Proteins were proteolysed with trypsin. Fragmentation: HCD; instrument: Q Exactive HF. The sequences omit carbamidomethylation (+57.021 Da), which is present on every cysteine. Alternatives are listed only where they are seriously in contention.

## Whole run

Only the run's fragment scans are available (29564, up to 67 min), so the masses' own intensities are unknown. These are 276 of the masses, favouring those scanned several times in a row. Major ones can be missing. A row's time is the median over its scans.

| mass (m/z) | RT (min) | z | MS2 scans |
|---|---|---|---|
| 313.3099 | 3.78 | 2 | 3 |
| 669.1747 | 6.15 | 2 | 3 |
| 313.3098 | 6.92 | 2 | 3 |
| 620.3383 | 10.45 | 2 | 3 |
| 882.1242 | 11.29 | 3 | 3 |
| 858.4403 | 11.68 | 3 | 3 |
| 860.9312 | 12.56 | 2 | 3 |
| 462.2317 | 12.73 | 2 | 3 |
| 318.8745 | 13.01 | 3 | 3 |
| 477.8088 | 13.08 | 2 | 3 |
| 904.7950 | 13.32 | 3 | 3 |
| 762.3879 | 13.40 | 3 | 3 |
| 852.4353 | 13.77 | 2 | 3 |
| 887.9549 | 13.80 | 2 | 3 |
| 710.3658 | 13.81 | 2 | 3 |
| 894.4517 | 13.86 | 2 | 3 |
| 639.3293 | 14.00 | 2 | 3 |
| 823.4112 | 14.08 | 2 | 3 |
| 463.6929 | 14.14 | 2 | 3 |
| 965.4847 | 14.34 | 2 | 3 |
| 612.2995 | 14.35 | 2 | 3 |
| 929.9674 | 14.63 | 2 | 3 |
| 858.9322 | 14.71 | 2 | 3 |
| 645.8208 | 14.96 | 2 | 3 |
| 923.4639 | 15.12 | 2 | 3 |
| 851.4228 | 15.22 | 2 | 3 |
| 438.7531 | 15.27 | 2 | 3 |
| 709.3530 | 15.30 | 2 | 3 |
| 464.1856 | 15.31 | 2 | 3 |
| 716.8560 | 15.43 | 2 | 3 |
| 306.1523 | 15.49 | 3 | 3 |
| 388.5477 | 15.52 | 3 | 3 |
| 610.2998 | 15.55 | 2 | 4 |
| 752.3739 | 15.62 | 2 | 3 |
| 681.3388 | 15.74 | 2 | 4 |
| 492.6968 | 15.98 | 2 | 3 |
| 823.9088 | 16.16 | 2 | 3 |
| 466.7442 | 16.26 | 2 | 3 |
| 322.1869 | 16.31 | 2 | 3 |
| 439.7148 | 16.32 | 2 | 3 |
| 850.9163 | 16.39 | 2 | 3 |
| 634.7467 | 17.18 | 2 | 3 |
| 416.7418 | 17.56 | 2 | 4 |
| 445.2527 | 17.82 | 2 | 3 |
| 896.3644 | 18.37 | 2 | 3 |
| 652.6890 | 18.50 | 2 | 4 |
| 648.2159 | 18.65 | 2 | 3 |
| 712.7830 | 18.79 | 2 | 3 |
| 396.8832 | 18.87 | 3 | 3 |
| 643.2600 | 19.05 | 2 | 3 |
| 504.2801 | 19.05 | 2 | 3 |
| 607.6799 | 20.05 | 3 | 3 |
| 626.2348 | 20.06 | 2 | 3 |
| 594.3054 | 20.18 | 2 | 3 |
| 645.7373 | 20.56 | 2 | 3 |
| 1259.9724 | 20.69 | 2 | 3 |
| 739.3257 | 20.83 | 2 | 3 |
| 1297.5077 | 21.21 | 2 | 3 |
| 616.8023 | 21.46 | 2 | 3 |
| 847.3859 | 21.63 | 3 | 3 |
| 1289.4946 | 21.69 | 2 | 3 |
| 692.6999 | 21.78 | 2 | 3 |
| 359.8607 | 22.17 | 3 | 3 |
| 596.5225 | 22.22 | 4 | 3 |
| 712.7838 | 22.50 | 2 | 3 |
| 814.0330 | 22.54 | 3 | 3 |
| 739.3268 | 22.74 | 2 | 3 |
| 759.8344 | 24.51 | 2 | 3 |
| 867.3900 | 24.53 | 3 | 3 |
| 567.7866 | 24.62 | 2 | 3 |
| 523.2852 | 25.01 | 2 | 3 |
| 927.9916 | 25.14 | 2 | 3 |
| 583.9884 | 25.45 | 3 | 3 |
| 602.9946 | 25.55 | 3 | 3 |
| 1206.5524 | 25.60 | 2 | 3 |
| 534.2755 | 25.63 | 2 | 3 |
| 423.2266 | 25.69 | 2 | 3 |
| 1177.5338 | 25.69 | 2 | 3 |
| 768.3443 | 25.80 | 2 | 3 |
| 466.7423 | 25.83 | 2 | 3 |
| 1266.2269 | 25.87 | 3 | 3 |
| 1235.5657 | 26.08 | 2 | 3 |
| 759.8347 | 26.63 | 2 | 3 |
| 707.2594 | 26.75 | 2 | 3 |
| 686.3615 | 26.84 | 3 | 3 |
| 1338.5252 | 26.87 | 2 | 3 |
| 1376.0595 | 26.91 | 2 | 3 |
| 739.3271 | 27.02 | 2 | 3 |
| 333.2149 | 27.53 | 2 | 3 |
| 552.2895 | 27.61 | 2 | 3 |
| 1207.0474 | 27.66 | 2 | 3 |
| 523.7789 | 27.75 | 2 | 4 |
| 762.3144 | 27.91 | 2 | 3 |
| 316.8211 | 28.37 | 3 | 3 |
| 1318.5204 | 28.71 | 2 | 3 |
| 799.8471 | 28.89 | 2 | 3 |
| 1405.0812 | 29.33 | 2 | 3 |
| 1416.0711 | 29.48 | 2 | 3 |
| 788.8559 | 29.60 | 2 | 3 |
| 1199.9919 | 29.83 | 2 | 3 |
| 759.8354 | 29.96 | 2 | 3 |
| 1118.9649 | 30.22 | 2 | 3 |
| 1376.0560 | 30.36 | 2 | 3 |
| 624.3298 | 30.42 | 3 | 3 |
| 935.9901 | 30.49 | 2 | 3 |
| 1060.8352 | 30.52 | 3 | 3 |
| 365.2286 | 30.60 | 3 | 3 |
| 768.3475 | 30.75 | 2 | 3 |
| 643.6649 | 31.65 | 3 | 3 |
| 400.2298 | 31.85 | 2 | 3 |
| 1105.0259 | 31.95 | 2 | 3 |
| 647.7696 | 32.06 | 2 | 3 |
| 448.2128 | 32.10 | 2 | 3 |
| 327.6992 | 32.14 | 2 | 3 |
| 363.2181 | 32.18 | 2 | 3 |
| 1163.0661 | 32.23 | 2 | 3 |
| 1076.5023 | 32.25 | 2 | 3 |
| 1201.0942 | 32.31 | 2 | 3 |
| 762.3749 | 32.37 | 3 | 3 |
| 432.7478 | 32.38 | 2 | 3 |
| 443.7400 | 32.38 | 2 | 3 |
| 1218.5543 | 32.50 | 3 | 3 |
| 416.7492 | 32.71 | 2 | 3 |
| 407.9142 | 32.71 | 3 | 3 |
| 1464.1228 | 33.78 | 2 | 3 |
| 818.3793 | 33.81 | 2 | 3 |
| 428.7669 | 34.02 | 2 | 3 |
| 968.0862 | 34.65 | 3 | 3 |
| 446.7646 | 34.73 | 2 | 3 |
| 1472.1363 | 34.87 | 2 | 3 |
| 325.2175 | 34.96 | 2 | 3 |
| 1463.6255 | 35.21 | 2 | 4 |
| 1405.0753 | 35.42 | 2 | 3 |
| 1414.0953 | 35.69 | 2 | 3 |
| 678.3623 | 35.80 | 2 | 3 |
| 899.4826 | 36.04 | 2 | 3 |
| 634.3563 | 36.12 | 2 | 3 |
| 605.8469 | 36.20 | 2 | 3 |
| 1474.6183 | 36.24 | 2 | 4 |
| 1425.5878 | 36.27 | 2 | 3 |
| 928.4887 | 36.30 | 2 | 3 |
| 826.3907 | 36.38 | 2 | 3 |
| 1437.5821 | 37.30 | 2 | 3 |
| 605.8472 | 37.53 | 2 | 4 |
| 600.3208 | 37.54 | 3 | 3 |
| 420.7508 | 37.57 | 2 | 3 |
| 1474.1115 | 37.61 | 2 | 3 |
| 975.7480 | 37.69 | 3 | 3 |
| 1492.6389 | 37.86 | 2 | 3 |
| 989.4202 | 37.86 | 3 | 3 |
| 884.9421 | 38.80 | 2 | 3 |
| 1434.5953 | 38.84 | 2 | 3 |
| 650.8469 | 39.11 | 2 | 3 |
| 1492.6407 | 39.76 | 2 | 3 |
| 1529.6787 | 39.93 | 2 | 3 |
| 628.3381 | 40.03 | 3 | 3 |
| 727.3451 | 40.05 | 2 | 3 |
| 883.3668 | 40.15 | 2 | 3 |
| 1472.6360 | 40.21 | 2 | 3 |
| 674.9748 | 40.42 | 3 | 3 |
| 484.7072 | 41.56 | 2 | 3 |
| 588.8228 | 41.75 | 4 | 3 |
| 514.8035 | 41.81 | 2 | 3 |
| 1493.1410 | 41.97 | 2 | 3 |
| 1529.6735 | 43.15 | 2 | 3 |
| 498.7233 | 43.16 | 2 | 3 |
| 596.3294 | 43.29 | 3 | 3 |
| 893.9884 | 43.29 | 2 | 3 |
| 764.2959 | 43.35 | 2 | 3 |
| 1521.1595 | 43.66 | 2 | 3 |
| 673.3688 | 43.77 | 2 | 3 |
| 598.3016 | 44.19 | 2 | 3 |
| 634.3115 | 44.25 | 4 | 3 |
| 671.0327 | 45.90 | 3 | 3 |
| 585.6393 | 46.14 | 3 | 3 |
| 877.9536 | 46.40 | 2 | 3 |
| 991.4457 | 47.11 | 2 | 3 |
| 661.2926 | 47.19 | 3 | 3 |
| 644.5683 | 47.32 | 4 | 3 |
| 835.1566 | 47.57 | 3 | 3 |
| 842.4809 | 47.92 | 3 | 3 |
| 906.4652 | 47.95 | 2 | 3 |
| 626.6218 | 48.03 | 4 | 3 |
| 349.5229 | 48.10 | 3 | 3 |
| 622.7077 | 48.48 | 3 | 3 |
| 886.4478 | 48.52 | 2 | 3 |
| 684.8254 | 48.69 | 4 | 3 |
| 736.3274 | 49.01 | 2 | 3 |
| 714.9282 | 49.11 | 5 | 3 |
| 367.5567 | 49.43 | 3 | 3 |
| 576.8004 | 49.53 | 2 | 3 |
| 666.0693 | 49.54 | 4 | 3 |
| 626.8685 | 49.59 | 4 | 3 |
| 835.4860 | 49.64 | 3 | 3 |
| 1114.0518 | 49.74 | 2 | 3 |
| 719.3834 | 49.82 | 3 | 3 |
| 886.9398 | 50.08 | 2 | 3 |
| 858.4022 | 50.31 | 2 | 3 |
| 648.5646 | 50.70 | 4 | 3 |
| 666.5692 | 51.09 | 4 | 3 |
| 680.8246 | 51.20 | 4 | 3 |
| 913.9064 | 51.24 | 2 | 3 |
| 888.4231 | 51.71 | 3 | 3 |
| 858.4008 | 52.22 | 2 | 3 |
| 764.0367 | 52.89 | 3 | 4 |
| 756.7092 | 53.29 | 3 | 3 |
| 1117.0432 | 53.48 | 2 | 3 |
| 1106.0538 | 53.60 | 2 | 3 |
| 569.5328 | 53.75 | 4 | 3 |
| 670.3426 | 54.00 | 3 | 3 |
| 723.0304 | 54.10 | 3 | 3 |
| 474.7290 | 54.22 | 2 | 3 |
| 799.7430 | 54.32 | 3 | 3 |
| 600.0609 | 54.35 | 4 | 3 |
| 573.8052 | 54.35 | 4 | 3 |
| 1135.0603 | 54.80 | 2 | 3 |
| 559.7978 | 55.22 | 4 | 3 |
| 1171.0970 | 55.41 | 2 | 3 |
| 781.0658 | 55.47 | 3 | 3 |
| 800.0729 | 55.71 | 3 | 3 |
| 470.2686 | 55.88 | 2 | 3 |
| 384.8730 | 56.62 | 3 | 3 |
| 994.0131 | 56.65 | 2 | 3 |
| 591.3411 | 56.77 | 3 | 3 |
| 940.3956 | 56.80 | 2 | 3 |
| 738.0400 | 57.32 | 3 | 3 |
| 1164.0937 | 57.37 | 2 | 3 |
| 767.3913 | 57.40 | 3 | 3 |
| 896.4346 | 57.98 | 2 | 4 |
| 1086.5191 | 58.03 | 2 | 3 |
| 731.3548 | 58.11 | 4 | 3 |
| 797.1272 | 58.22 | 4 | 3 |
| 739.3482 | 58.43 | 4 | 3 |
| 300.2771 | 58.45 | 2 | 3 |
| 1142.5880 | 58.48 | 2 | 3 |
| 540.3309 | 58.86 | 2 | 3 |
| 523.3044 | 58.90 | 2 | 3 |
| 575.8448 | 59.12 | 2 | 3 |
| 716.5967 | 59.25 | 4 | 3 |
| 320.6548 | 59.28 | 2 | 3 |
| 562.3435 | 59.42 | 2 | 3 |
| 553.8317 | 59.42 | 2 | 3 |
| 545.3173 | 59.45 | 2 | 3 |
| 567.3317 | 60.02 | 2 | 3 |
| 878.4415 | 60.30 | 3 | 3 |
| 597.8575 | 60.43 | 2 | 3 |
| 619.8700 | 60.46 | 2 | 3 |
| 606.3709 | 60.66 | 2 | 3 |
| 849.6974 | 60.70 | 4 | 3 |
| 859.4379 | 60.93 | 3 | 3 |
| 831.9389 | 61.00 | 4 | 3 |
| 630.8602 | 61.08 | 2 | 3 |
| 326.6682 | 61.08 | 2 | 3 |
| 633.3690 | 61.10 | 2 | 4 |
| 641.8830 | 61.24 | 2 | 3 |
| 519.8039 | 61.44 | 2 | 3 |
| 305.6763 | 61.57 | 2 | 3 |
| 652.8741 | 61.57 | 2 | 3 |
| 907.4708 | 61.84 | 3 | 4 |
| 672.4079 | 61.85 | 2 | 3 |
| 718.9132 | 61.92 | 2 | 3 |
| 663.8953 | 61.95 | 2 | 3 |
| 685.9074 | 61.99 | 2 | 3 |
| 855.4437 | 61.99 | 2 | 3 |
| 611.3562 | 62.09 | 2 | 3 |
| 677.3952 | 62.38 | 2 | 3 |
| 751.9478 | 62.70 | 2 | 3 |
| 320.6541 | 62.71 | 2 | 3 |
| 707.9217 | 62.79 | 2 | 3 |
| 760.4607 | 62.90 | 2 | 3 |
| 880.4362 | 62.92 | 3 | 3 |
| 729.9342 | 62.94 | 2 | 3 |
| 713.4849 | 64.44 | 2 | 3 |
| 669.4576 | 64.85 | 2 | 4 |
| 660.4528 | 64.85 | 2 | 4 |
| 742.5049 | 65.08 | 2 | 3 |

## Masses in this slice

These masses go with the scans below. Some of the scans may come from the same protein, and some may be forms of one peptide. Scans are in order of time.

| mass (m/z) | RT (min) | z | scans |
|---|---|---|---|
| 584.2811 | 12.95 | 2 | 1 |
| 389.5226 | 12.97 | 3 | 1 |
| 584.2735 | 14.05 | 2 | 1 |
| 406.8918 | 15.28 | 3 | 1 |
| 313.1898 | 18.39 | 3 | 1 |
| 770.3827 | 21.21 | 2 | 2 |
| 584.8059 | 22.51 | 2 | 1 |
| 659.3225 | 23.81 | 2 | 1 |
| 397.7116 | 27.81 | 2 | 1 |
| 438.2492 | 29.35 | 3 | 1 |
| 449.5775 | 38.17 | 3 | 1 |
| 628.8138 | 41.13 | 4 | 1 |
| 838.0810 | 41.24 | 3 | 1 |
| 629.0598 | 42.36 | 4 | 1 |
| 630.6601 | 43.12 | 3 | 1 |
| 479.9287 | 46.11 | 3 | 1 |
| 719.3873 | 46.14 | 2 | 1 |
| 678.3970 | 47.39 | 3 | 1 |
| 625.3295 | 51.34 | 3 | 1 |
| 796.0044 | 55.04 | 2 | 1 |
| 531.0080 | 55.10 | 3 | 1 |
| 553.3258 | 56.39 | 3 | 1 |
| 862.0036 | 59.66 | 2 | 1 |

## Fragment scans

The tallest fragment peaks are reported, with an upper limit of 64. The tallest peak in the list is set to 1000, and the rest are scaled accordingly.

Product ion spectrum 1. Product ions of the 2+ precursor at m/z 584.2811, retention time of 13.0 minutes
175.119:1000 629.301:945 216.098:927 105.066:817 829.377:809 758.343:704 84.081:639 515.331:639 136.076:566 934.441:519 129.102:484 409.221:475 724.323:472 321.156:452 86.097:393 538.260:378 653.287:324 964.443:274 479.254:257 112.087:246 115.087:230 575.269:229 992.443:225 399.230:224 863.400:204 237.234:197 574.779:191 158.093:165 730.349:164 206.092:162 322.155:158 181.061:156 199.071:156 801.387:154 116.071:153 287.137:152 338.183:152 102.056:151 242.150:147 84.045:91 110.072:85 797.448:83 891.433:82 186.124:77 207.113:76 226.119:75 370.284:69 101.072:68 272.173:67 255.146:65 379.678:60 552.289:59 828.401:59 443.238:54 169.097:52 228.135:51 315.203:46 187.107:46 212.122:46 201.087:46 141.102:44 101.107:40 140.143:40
Rank 1: SQARADEAYR via the M+1 peak, almost certain, 99%
Identified fragments: Imm-E-H2O = 84.045, Imm-Q = 101.072, Imm-E = 102.056, Imm-R-NH3 = 112.087, Imm-Y = 136.076, y1-NH3 = 158.093, y1 = 175.119, b2-NH3 = 199.071, int. EA = 201.087, b2 = 216.098, b3 = 287.137, y2-NH3 = 321.156, y2 = 338.183, b7(2+) = 379.678, y3 = 409.221, b4 = 443.238, y4 = 538.260, precursor-H2O(2+) = 574.779, precursor-NH3(2+) = 575.269, b6 = 629.301, y5 = 653.287, y6 = 724.323, a7 = 730.349, b7 = 758.343, a8 = 801.387, b8 = 829.377, y7-NH3 = 863.400, y8-NH3 = 934.441, a9 = 964.443, b9 = 992.443

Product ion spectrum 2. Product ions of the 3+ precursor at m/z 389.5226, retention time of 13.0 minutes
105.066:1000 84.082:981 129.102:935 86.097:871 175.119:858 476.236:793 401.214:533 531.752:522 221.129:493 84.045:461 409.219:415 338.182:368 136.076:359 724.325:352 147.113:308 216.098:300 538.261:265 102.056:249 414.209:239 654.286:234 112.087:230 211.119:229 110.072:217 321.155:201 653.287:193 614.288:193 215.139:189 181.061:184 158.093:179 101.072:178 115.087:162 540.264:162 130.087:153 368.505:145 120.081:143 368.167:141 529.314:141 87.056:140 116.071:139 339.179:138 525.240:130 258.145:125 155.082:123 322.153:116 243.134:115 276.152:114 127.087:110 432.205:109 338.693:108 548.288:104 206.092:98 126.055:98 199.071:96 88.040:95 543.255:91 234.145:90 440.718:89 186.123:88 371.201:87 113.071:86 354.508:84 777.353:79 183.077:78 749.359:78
Rank 1: SQARADEAYR, almost certain, 99%
Identified fragments: Imm-E-H2O = 84.045, Imm-D = 88.040, Imm-Q = 101.072, Imm-E = 102.056, Imm-R-NH3 = 112.087, Imm-Y = 136.076, y1-NH3 = 158.093, y1 = 175.119, b2-NH3 = 199.071, b2 = 216.098, y2-NH3 = 321.155, y2 = 338.182, y3 = 409.219, int. ARAD = 414.209, y7-NH3(2+) = 432.205, y7(2+) = 440.718, y8(2+) = 476.236, y9-NH3(2+) = 531.752, y4 = 538.261, y9(2+) = 540.264, y5 = 653.287, y6 = 724.325

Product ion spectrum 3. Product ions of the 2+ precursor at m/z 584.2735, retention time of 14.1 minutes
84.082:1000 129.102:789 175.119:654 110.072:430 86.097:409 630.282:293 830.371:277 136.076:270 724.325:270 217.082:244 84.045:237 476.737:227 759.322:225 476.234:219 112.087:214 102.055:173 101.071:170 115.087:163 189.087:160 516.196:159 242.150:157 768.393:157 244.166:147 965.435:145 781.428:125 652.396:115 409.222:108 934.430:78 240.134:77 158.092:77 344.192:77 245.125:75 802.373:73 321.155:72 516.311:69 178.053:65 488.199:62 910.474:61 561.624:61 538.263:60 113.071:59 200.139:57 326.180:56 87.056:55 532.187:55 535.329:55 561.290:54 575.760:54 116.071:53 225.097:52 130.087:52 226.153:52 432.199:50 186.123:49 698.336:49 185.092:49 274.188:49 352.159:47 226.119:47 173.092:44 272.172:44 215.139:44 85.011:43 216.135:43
Compared with scan 2, the neutral mass is about 0.99 Da heavier. Recurring here: scan 2's y1, y3, y4, y6 and y8(2+). Moved by the same mass: scan 2's b2 to 217.082.
Rank 1: SQ[+0.9840]ARADEAYR, almost certain, 98%
Identified fragments: Imm-E-H2O = 84.045, Imm-E = 102.055, Imm-R-NH3 = 112.087, Imm-Y = 136.076, y1-NH3 = 158.092, y1 = 175.119, a2 = 189.087, b2 = 217.082, y2-NH3 = 321.155, y3 = 409.222, y7-NH3(2+) = 432.199, y8(2+) = 476.234, y8(2+)+i = 476.737, y4 = 538.263, precursor-NH3(2+) = 575.760, b6 = 630.282, y6 = 724.325, b7 = 759.322, a8 = 802.373, b8 = 830.371, y8-NH3 = 934.430

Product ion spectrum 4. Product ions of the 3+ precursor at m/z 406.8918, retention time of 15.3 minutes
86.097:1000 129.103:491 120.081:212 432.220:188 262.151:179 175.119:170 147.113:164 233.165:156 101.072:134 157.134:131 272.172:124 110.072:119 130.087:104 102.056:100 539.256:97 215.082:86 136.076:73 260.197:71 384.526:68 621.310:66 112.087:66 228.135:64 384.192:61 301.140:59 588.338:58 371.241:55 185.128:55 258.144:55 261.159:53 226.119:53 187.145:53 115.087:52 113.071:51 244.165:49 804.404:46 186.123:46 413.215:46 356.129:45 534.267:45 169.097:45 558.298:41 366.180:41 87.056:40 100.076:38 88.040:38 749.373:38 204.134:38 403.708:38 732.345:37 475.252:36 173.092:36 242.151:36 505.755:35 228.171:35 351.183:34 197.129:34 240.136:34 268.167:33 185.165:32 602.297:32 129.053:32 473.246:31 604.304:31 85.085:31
Rank 1: ALATLQHAHEK, almost certain, 98%
Identified fragments: Imm-L/I = 86.097, Imm-Q = 101.072, Imm-E = 102.056, Imm-H = 110.072, y1-H2O = 129.103, y1-NH3 = 130.087, y1 = 147.113, a2 = 157.134, b2 = 185.128, a3 = 228.171, y2-H2O = 258.144, y6-H2O(2+) = 366.180, y3 = 413.215, y8-H2O(2+) = 473.246, y5 = 621.310, y6-NH3 = 732.345, y6 = 749.373

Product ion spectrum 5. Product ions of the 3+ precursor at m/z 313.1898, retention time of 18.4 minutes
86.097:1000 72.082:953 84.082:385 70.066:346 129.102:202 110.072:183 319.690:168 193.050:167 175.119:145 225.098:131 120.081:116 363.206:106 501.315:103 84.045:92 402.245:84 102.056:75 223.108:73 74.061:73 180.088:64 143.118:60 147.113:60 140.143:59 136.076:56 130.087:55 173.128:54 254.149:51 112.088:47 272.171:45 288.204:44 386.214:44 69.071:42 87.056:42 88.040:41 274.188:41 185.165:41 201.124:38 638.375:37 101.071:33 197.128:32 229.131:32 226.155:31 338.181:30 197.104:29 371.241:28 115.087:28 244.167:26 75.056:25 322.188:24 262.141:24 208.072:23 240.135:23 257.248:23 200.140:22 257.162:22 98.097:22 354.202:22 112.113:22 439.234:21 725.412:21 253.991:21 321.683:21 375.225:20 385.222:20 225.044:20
Rank 1: VLSHVQVR, almost certain, 99%
Identified fragments: Imm-V = 72.082, Imm-Q-NH3 = 84.045, Imm-L/I = 86.097, Imm-Q = 101.071, Imm-H = 110.072, Imm-R-NH3 = 112.088, int. LS-CO = 173.128, y1 = 175.119, a2 = 185.165, int. SH-CO = 197.104, int. LS = 201.124, int. SH = 225.098, y2-NH3 = 257.162, y2 = 274.188, y5(2+) = 319.690, int. LSH = 338.181, y6-H2O(2+) = 354.202, y6(2+) = 363.206, y3-NH3 = 385.222, y3 = 402.245, y4 = 501.315, y5 = 638.375, y6 = 725.412

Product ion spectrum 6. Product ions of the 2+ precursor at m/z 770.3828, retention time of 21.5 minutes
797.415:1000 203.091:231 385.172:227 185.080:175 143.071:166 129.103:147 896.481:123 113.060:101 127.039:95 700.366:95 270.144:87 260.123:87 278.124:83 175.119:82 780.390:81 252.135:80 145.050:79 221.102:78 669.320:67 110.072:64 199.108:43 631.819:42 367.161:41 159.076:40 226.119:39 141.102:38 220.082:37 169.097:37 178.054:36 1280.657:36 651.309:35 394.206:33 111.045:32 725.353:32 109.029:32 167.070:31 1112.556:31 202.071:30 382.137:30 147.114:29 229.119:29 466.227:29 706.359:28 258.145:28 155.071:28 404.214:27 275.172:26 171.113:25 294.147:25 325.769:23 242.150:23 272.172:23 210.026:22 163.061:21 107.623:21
Rank 1: SATPATDVPPAQEQK, almost certain, 99%
Identified fragments: y1-H2O = 129.103, y1 = 147.114, b2 = 159.076, int. ATP-H2O = 252.135, y2-NH3 = 258.145, b3 = 260.123, int. ATP = 270.144, y2 = 275.172, int. PATD = 385.172, int. PPAQ = 394.206, y3 = 404.214, y12-H2O(2+) = 631.819, int. PPAQEQ = 651.309, y6 = 700.366, b8-H2O = 725.353, y7-NH3 = 780.390, y7 = 797.415, y8 = 896.481, y10 = 1112.556, y12 = 1280.657

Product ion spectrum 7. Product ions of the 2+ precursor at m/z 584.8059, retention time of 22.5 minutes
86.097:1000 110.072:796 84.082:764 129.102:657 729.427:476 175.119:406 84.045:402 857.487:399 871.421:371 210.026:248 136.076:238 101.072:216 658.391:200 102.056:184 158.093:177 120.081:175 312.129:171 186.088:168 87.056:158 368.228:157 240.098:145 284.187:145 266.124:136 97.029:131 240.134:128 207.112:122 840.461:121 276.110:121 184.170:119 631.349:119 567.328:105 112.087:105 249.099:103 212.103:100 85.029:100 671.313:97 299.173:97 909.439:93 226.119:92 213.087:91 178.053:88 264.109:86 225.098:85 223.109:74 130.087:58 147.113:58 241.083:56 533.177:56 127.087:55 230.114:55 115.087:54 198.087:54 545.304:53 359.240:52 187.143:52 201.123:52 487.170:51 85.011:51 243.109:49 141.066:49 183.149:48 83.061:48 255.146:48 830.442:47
Rank 1: SSHQAIGQ[+0.9840]LAR, highly likely, 95%
Identified fragments: Imm-Q-NH3 = 84.045, Imm-L/I = 86.097, Imm-Q = 101.072, Imm-H = 110.072, Imm-R-NH3 = 112.087, y1-NH3 = 158.093, y1 = 175.119, b3 = 312.129, y3 = 359.240, y5 = 545.304, y6 = 658.391, y7 = 729.427, y8-NH3 = 840.461, y8 = 857.487

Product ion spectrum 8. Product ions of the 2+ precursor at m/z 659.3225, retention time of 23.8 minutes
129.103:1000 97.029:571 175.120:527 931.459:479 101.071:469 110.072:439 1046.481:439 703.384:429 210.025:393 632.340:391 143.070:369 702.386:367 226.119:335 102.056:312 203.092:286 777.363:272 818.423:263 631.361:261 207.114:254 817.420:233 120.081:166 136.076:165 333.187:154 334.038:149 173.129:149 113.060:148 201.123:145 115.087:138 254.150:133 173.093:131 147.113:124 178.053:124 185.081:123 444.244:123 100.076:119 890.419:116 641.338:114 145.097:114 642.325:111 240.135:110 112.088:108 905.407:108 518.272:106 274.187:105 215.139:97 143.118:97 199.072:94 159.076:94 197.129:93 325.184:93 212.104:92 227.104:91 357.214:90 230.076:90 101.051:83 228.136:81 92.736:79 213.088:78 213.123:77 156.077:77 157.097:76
Rank 1: ATVDNN[+0.9840]ALGQGTR, more likely than not, 80%; else ATVDNNALGQ[+0.9840]GTR, less likely, 15%
Positional isomers that this scan does not fully resolve.
Identified fragments for the first candidate: Imm-Q = 101.071, Imm-R-NH3 = 112.088, a2 = 145.097, b2 = 173.093, y1 = 175.120, b3-H2O = 254.150, y3 = 333.187, y5 = 518.272, y6 = 631.361, y7 = 702.386, y8 = 817.420, y9 = 931.459, y10 = 1046.481

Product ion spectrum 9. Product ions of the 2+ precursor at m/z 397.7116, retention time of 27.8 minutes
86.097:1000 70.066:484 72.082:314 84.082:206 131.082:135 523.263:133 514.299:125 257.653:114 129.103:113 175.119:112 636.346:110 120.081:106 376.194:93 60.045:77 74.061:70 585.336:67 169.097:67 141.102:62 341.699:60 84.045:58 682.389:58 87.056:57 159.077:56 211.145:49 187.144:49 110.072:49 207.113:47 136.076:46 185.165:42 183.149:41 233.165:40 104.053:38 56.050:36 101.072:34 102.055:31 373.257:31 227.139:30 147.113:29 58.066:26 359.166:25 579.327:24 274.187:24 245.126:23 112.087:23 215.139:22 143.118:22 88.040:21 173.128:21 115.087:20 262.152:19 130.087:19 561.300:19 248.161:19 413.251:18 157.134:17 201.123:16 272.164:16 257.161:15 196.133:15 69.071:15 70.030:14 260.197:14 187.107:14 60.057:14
Rank 1: SALFNSR, almost certain, 98%
Identified fragments: a1 = 60.045, Imm-L/I = 86.097, Imm-N = 87.056, Imm-R-NH3 = 112.087, Imm-F = 120.081, a2 = 131.082, b2 = 159.077, y1 = 175.119, y2-NH3 = 245.126, y2 = 262.152, b3 = 272.164, y3-NH3 = 359.166, y3 = 376.194, y4 = 523.263, y5 = 636.346

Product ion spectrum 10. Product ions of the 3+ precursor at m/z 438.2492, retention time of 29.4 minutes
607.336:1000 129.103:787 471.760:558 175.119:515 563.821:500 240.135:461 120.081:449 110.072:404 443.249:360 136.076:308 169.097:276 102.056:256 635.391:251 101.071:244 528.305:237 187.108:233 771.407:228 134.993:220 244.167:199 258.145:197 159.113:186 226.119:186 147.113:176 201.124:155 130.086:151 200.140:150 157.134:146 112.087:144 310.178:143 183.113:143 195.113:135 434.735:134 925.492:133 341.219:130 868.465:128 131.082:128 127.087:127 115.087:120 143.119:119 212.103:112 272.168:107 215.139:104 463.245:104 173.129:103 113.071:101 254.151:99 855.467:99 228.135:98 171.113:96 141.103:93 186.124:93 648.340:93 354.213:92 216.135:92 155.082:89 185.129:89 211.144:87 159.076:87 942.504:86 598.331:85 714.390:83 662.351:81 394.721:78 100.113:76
Rank 1: VSALGPGGLTRER, almost certain, 99%
Identified fragments: Imm-E = 102.056, Imm-R-NH3 = 112.087, int. GP-CO = 127.087, int. SA-CO = 131.082, int. LG-CO = 143.119, int. GP = 155.082, int. AL-CO = 157.134, int. SA = 159.076, a2 = 159.113, b2-H2O = 169.097, int. LG = 171.113, y1 = 175.119, int. AL = 185.129, b2 = 187.108, int. GPG = 212.103, int. LT = 215.139, int. GGL = 228.135, b3-H2O = 240.135, b3 = 258.145, y7(2+) = 394.721, y8-NH3(2+) = 434.735, y8(2+) = 443.249, y9-NH3(2+) = 463.245, y9(2+) = 471.760, y10(2+) = 528.305, y11(2+) = 563.821, y12-H2O(2+) = 598.331, y12(2+) = 607.336, y6-NH3 = 714.390, y7-NH3 = 771.407, y8-NH3 = 868.465, y9-NH3 = 925.492, y9 = 942.504

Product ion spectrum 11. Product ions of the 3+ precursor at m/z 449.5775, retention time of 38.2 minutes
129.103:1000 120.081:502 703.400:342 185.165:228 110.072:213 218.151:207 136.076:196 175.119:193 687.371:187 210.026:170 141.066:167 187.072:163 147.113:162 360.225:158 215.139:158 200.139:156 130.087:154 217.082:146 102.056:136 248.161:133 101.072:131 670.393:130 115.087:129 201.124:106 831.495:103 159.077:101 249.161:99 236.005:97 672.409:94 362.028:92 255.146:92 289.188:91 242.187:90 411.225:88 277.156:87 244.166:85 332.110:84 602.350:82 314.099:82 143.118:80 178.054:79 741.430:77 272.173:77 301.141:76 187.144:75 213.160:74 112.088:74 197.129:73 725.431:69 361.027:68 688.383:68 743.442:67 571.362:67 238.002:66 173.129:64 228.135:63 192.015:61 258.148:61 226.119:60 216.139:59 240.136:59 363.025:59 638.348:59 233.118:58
Rank 1: ADTDLKTLEAAAK, almost certain, 99%
Identified fragments: Imm-E = 102.056, y1-H2O = 129.103, y1-NH3 = 130.087, y1 = 147.113, a2 = 159.077, b2 = 187.072, y2-H2O = 200.139, y2-NH3 = 201.124, y2 = 218.151, y3 = 289.188, int. DTD-H2O = 314.099, int. DTD = 332.110, y4 = 360.225, y6 = 602.350, y12(2+) = 638.348, y7 = 703.400, y8 = 831.495

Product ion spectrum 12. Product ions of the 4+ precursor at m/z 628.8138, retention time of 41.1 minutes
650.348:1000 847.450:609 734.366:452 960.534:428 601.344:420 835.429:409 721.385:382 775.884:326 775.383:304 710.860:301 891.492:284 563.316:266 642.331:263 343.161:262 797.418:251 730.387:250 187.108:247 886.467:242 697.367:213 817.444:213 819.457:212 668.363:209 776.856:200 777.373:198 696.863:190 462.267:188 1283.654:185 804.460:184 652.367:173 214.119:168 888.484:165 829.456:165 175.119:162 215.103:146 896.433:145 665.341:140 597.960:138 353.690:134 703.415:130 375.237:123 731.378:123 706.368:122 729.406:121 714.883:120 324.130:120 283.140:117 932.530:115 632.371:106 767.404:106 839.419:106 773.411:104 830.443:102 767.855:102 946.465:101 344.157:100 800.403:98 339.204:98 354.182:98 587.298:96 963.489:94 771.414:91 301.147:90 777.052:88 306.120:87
Rank 1: AMDRIFILHADHEQNASTSTVR, almost certain, 99%
Identified fragments: y1 = 175.119, int. HAD = 324.130, y3 = 375.237, y4 = 462.267, y5 = 563.316, b5 = 587.298, b15(3+) = 597.960, b11(2+) = 642.331, y6 = 650.348, a6 = 706.368, b12(2+) = 710.860, y7 = 721.385, b6 = 734.366, y14-H2O(2+) = 767.855, b13(2+) = 775.383, b13(2+)+i = 775.884, y14(2+) = 776.856, a7 = 819.457, y8 = 835.429, b14(2+) = 839.419, b7 = 847.450, b15(2+) = 896.433, y9-NH3 = 946.465, b8 = 960.534, y9 = 963.489, b11 = 1283.654

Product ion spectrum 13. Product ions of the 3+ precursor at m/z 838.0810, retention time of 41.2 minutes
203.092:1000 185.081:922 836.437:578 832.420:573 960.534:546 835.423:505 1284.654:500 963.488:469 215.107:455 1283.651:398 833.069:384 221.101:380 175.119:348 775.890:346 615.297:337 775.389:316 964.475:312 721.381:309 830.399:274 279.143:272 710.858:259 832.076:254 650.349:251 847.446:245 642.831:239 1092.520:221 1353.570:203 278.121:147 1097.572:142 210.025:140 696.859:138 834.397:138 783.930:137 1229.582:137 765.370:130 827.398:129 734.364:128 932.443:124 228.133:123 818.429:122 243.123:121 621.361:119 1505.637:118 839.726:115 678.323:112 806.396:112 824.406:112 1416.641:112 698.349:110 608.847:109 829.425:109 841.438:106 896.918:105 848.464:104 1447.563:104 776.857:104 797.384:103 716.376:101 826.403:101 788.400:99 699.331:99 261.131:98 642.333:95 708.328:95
Same neutral mass as scan 12, at another charge and at about the same time. Recurring here: that scan's b12(2+), b13(2+), y1, y6, y7, y8, y9 and y14(2+).
Rank 1: AMDRIFILHADHEQNASTSTVR, almost certain, 99%
Identified fragments: y1 = 175.119, y11(2+) = 615.297, b11(2+) = 642.333, y6 = 650.349, y13-H2O(2+) = 699.331, y13(2+) = 708.328, b12(2+) = 710.858, y7 = 721.381, b6 = 734.364, b13(2+) = 775.389, b13(2+)+i = 775.890, y14(2+) = 776.857, y15-H2O(2+) = 824.406, b7-H2O = 829.425, b14-H2O(2+) = 830.399, precursor-H2O(3+) = 832.076, precursor-NH3(3+) = 832.420, y8 = 835.423, b7 = 847.446, b8 = 960.534, y9 = 963.488, y10 = 1092.520, b9 = 1097.572, y11 = 1229.582, b11 = 1283.651, b11+i = 1284.654

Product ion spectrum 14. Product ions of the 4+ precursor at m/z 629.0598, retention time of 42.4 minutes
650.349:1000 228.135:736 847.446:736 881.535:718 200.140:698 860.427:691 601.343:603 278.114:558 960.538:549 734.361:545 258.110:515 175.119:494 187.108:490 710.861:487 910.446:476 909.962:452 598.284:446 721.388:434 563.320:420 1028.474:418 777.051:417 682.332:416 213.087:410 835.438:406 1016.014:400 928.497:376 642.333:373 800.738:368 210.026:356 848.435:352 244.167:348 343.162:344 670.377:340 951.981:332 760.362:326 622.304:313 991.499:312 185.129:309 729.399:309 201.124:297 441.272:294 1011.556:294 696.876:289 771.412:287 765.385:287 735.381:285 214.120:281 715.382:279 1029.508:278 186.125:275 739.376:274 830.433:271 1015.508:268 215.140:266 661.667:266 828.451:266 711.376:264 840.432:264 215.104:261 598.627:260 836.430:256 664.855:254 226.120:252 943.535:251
Rank 1: AMDRIFILHADHEQNASTSTVR via the M+1 peak, about even, 45%; else AMDRIFILHADHEQ[+0.9840]NASTSTVR, less likely, 35%; else AMDRIFILHADHEQN[+0.9840]ASTSTVR, less likely, 10%
Identified fragments for the first candidate: y1 = 175.119, y5 = 563.320, b11(2+) = 642.333, y6 = 650.349, b12(2+) = 710.861, y7 = 721.388, b6 = 734.361, b7-NH3 = 830.433, y8 = 835.438, b7 = 847.446, b8 = 960.538

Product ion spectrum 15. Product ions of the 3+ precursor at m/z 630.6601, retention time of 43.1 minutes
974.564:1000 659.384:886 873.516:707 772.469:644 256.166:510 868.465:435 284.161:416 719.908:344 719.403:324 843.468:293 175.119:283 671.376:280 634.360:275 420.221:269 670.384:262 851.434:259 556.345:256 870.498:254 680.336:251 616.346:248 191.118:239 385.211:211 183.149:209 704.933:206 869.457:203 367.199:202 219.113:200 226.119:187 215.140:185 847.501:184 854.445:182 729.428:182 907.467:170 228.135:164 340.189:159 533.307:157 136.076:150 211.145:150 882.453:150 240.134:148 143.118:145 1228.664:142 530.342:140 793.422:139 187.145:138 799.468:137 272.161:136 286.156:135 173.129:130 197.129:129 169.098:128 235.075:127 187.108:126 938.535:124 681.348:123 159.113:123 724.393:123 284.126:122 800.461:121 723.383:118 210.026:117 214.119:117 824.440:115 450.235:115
Rank 1: FASM[+15.9949]PIEEVAKDPQALK, highly likely, 90%
Identified fragments: a2 = 191.118, b2 = 219.113, y5 = 556.345, y6 = 671.376, y13(2+) = 719.403, y13(2+)+i = 719.908, y7 = 799.468, y8 = 870.498

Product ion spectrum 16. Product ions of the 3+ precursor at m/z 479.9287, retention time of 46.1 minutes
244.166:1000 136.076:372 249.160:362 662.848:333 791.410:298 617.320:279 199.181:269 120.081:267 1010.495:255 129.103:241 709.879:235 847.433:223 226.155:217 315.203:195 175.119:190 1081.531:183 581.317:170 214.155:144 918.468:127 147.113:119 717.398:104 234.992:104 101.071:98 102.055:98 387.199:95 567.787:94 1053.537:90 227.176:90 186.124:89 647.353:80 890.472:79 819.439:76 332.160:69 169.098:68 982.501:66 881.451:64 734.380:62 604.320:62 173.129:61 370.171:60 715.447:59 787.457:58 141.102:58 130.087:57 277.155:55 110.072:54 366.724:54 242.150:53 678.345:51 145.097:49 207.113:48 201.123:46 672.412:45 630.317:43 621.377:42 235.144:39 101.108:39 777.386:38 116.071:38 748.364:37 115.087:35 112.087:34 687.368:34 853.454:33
Rank 1: IYVRDLSFEAPK, almost certain, 99%
Identified fragments: Imm-K = 101.108, Imm-E = 102.055, Imm-R-NH3 = 112.087, Imm-F = 120.081, y1-H2O = 129.103, y1-NH3 = 130.087, Imm-Y = 136.076, y1 = 147.113, y2-H2O = 226.155, y2 = 244.166, a2 = 249.160, b2 = 277.155, y3 = 315.203, y10(2+) = 581.317, b5 = 647.353, y11(2+) = 662.848, y6 = 678.345

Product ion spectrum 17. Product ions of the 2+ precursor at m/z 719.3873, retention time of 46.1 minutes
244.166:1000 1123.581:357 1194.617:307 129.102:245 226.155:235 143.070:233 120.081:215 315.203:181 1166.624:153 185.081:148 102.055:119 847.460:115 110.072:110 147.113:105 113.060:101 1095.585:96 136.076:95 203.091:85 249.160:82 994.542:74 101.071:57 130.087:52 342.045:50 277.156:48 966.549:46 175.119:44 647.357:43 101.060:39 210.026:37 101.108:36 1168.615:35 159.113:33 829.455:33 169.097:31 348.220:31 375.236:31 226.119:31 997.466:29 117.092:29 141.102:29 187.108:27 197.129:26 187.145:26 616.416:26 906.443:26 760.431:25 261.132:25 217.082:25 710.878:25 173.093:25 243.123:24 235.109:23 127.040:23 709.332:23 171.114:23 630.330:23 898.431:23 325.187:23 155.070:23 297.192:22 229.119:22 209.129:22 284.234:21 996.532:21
Same neutral mass as scan 16, in a different charge state and at about the same time. The peaks in common include that scan's b2, b5, y1, y2 and y3.
Rank 1: IYVRDLSFEAPK, almost certain, 99%
Identified fragments: Imm-K = 101.108, Imm-E = 102.055, Imm-F = 120.081, y1-H2O = 129.102, y1-NH3 = 130.087, Imm-Y = 136.076, int. AP-CO = 141.102, y1 = 147.113, int. AP = 169.097, y2-H2O = 226.155, int. DL = 229.119, int. SF = 235.109, y2 = 244.166, a2 = 249.160, b2 = 277.156, y3-H2O = 297.192, y3 = 315.203, b5-NH3 = 630.330, b5 = 647.357, precursor-NH3(2+) = 710.878, b6 = 760.431, b7-H2O = 829.455, b7 = 847.460, a8 = 966.549, b8 = 994.542, a9 = 1095.585, b9 = 1123.581, a10 = 1166.624, b10 = 1194.617

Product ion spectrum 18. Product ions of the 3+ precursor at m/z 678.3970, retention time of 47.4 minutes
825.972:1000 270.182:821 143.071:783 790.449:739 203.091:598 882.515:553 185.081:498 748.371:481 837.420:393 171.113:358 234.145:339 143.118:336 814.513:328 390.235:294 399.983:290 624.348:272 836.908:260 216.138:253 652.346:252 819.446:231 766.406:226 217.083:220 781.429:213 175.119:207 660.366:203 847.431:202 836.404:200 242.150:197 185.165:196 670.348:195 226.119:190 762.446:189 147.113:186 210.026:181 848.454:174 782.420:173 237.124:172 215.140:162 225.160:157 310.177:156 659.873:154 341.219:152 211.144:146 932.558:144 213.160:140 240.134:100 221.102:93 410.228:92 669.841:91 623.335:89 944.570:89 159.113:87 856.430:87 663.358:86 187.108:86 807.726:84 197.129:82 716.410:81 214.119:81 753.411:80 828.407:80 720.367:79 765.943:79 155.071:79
Rank 1: GIVLAGGSGTRLHPITLGVSK, highly likely, 90%
Identified fragments: a2 = 143.118, y1 = 147.113, b2 = 171.113, y4-NH3(2+) = 187.108, y2-H2O = 216.138, y2 = 234.145, int. LAG = 242.150, b3 = 270.182, int. VLAG = 341.219, y4 = 390.235, b16(2+) = 765.943, y16(2+) = 790.449, y8 = 814.513, y17(2+) = 825.972, y18(2+) = 882.515

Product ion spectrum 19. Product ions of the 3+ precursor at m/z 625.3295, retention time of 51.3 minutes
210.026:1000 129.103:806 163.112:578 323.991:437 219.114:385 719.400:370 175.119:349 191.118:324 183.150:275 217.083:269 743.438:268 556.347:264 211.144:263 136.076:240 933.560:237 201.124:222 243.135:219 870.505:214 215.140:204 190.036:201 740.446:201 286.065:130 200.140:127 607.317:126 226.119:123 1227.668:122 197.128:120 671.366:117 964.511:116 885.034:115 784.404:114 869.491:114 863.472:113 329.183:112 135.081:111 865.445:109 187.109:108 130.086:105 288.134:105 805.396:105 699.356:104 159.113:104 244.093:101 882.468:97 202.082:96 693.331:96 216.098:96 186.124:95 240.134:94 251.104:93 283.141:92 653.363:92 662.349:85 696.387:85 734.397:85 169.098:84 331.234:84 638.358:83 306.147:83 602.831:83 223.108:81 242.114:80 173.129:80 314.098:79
Relative to scan 15, the neutral mass is about 15.99 Da lighter. Shared peaks include that scan's b2, y5, y6, y8 and y13(2+).
Rank 1: FASMPIEEVAKDPQALK, almost certain, 99%
Identified fragments: y1-H2O = 129.103, y1-NH3 = 130.086, a2 = 191.118, b2 = 219.114, b3-H2O = 288.134, b3 = 306.147, y3 = 331.234, y5 = 556.347, y6-H2O = 653.363, y12-NH3(2+) = 662.349, y6 = 671.366, b13-H2O(2+) = 699.356, y13(2+) = 719.400, y8 = 870.505, y11 = 1227.668

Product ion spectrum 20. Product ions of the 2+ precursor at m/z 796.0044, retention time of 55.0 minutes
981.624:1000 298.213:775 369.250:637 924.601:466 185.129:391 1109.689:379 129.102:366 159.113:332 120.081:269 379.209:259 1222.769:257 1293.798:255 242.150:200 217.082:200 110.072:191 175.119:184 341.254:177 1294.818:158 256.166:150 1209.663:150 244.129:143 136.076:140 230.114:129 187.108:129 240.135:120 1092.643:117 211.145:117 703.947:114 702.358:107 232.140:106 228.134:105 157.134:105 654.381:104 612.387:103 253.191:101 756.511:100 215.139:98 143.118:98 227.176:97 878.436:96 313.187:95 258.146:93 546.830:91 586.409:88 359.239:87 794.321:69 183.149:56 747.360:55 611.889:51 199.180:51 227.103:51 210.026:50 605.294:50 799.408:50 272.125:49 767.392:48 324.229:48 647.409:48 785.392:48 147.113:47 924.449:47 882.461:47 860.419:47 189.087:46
Rank 1: ALLALQGPAAVKVLAR, almost certain, 99%
Identified fragments: a2 = 157.134, y1 = 175.119, b2 = 185.129, int. LL-CO = 199.180, int. LL = 227.176, int. PAA = 240.135, int. LQ = 242.150, b3 = 298.213, int. ALQ = 313.187, a4 = 341.254, y3 = 359.239, b4 = 369.250, y11-NH3(2+) = 546.830, y5 = 586.409, y12(2+) = 611.889, y13(2+) = 647.409, y14(2+) = 703.947, y7 = 756.511, y9 = 924.601, y10 = 981.624, y11 = 1109.689, y12 = 1222.769, y13 = 1293.798

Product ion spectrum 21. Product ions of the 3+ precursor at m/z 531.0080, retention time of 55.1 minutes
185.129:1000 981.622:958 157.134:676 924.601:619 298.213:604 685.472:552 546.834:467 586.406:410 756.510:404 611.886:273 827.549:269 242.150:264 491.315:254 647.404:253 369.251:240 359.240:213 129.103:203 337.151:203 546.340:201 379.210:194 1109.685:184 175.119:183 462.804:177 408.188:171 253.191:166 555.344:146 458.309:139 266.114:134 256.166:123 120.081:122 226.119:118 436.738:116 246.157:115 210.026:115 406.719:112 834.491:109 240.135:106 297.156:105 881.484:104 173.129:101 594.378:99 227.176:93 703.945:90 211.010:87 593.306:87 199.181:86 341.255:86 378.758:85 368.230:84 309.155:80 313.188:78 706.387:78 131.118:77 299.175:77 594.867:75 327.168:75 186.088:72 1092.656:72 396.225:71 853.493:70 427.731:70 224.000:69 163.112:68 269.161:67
The same neutral mass as scan 20, at another charge and at about the same time. Recurring here: scan 20's y5, y7, y9, y10, y11, y12(2+), y13(2+) and y14(2+).
Rank 1: ALLALQGPAAVKVLAR, almost certain, 99%
Identified fragments: a2 = 157.134, y1 = 175.119, b2 = 185.129, int. QG = 186.088, int. LL-CO = 199.181, int. GPA = 226.119, int. LL = 227.176, int. PAA = 240.135, int. LQ = 242.150, y2 = 246.157, int. GPAA = 297.156, b3 = 298.213, int. ALQ = 313.188, a4 = 341.255, y3 = 359.240, b4 = 369.251, y7(2+) = 378.758, int. LQGP = 396.225, y4 = 458.309, y9(2+) = 462.804, y10(2+) = 491.315, y11-NH3(2+) = 546.834, y11(2+) = 555.344, y5 = 586.406, y12(2+) = 611.886, y13(2+) = 647.404, y6 = 685.472, y14(2+) = 703.945, y7 = 756.510, y8 = 827.549, y9 = 924.601, y10 = 981.622, y11-NH3 = 1092.656, y11 = 1109.685

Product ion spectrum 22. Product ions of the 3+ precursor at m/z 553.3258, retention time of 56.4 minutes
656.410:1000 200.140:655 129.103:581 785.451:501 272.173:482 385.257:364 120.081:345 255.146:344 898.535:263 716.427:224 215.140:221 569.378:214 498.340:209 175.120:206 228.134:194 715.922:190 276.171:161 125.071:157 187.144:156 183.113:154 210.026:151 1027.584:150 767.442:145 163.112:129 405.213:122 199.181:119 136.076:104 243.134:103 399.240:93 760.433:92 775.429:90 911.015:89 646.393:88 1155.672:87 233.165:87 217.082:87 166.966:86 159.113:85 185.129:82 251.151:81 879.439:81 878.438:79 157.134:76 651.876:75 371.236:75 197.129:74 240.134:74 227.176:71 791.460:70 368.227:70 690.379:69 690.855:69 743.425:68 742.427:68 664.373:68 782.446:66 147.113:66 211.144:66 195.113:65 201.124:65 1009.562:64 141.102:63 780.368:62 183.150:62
Rank 1: NLKFKELESALLPR, almost certain, 99%
Identified fragments: Imm-F = 120.081, int. AL-CO = 157.134, y1 = 175.120, int. LP-CO = 183.150, int. AL = 185.129, int. LL-CO = 199.181, a2 = 200.140, int. LP = 211.144, int. EL-CO = 215.140, int. ES = 217.082, int. LL = 227.176, b2 = 228.134, int. EL = 243.134, y2-NH3 = 255.146, y2 = 272.173, int. KF = 276.171, y3-NH3 = 368.227, y3 = 385.257, int. FKE = 405.213, y4 = 498.340, y5 = 569.378, y11(2+) = 651.876, y6 = 656.410, y12(2+) = 715.922, y12(2+)+i = 716.427, b13(2+) = 742.427, b6 = 760.433, y7-H2O = 767.442, y7 = 785.451, y8 = 898.535, y9-H2O = 1009.562, y9 = 1027.584, y10 = 1155.672

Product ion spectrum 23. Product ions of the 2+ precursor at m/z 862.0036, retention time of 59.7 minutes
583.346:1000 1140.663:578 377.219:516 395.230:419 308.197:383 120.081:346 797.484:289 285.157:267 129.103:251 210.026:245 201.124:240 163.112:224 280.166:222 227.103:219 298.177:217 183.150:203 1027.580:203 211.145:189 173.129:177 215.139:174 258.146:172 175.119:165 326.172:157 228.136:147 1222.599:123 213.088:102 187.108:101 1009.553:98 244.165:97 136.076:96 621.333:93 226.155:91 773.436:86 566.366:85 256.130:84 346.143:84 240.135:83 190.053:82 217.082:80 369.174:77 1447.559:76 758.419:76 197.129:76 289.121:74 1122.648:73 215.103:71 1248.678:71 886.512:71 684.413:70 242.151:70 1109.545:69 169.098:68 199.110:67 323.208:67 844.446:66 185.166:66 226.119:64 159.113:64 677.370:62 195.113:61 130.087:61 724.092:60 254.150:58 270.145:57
Rank 1: KQQVVTLTELPPISIG, highly likely, 90%
Identified fragments: b2-NH3 = 240.135, y3-H2O = 258.146, int. PIS-H2O = 280.166, int. PIS = 298.177, int. LPP = 308.197, int. PPIS = 395.230, b5 = 583.346, b6 = 684.413, b7 = 797.484, b9-H2O = 1009.553, b9 = 1027.580, b10-H2O = 1122.648, b10 = 1140.663

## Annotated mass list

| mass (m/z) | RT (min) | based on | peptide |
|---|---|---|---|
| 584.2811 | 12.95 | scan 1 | SQARADEAYR via the M+1 peak |
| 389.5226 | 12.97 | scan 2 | SQARADEAYR |
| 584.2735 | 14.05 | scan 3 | SQ[+0.9840]ARADEAYR |
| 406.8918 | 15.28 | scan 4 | ALATLQHAHEK |
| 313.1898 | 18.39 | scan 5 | VLSHVQVR |
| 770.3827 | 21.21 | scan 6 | SATPATDVPPAQEQK |
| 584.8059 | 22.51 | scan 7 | SSHQAIGQ[+0.9840]LAR |
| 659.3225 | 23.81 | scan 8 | ATVDNN[+0.9840]ALGQGTR (site uncertain) |
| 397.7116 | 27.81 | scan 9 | SALFNSR |
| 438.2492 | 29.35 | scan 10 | VSALGPGGLTRER |
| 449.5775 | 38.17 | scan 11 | ADTDLKTLEAAAK |
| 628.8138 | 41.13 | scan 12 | AMDRIFILHADHEQNASTSTVR |
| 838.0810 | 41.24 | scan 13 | AMDRIFILHADHEQNASTSTVR |
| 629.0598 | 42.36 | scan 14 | AMDRIFILHADHEQNASTSTVR via the M+1 peak (modification uncertain) |
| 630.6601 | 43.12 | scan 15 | FASM[+15.9949]PIEEVAKDPQALK |
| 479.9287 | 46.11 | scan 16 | IYVRDLSFEAPK |
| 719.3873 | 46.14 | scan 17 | IYVRDLSFEAPK |
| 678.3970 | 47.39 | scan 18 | GIVLAGGSGTRLHPITLGVSK |
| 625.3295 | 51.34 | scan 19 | FASMPIEEVAKDPQALK |
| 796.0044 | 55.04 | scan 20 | ALLALQGPAAVKVLAR |
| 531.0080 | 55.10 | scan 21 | ALLALQGPAAVKVLAR |
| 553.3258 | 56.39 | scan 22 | NLKFKELESALLPR |
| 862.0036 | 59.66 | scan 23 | KQQVVTLTELPPISIG |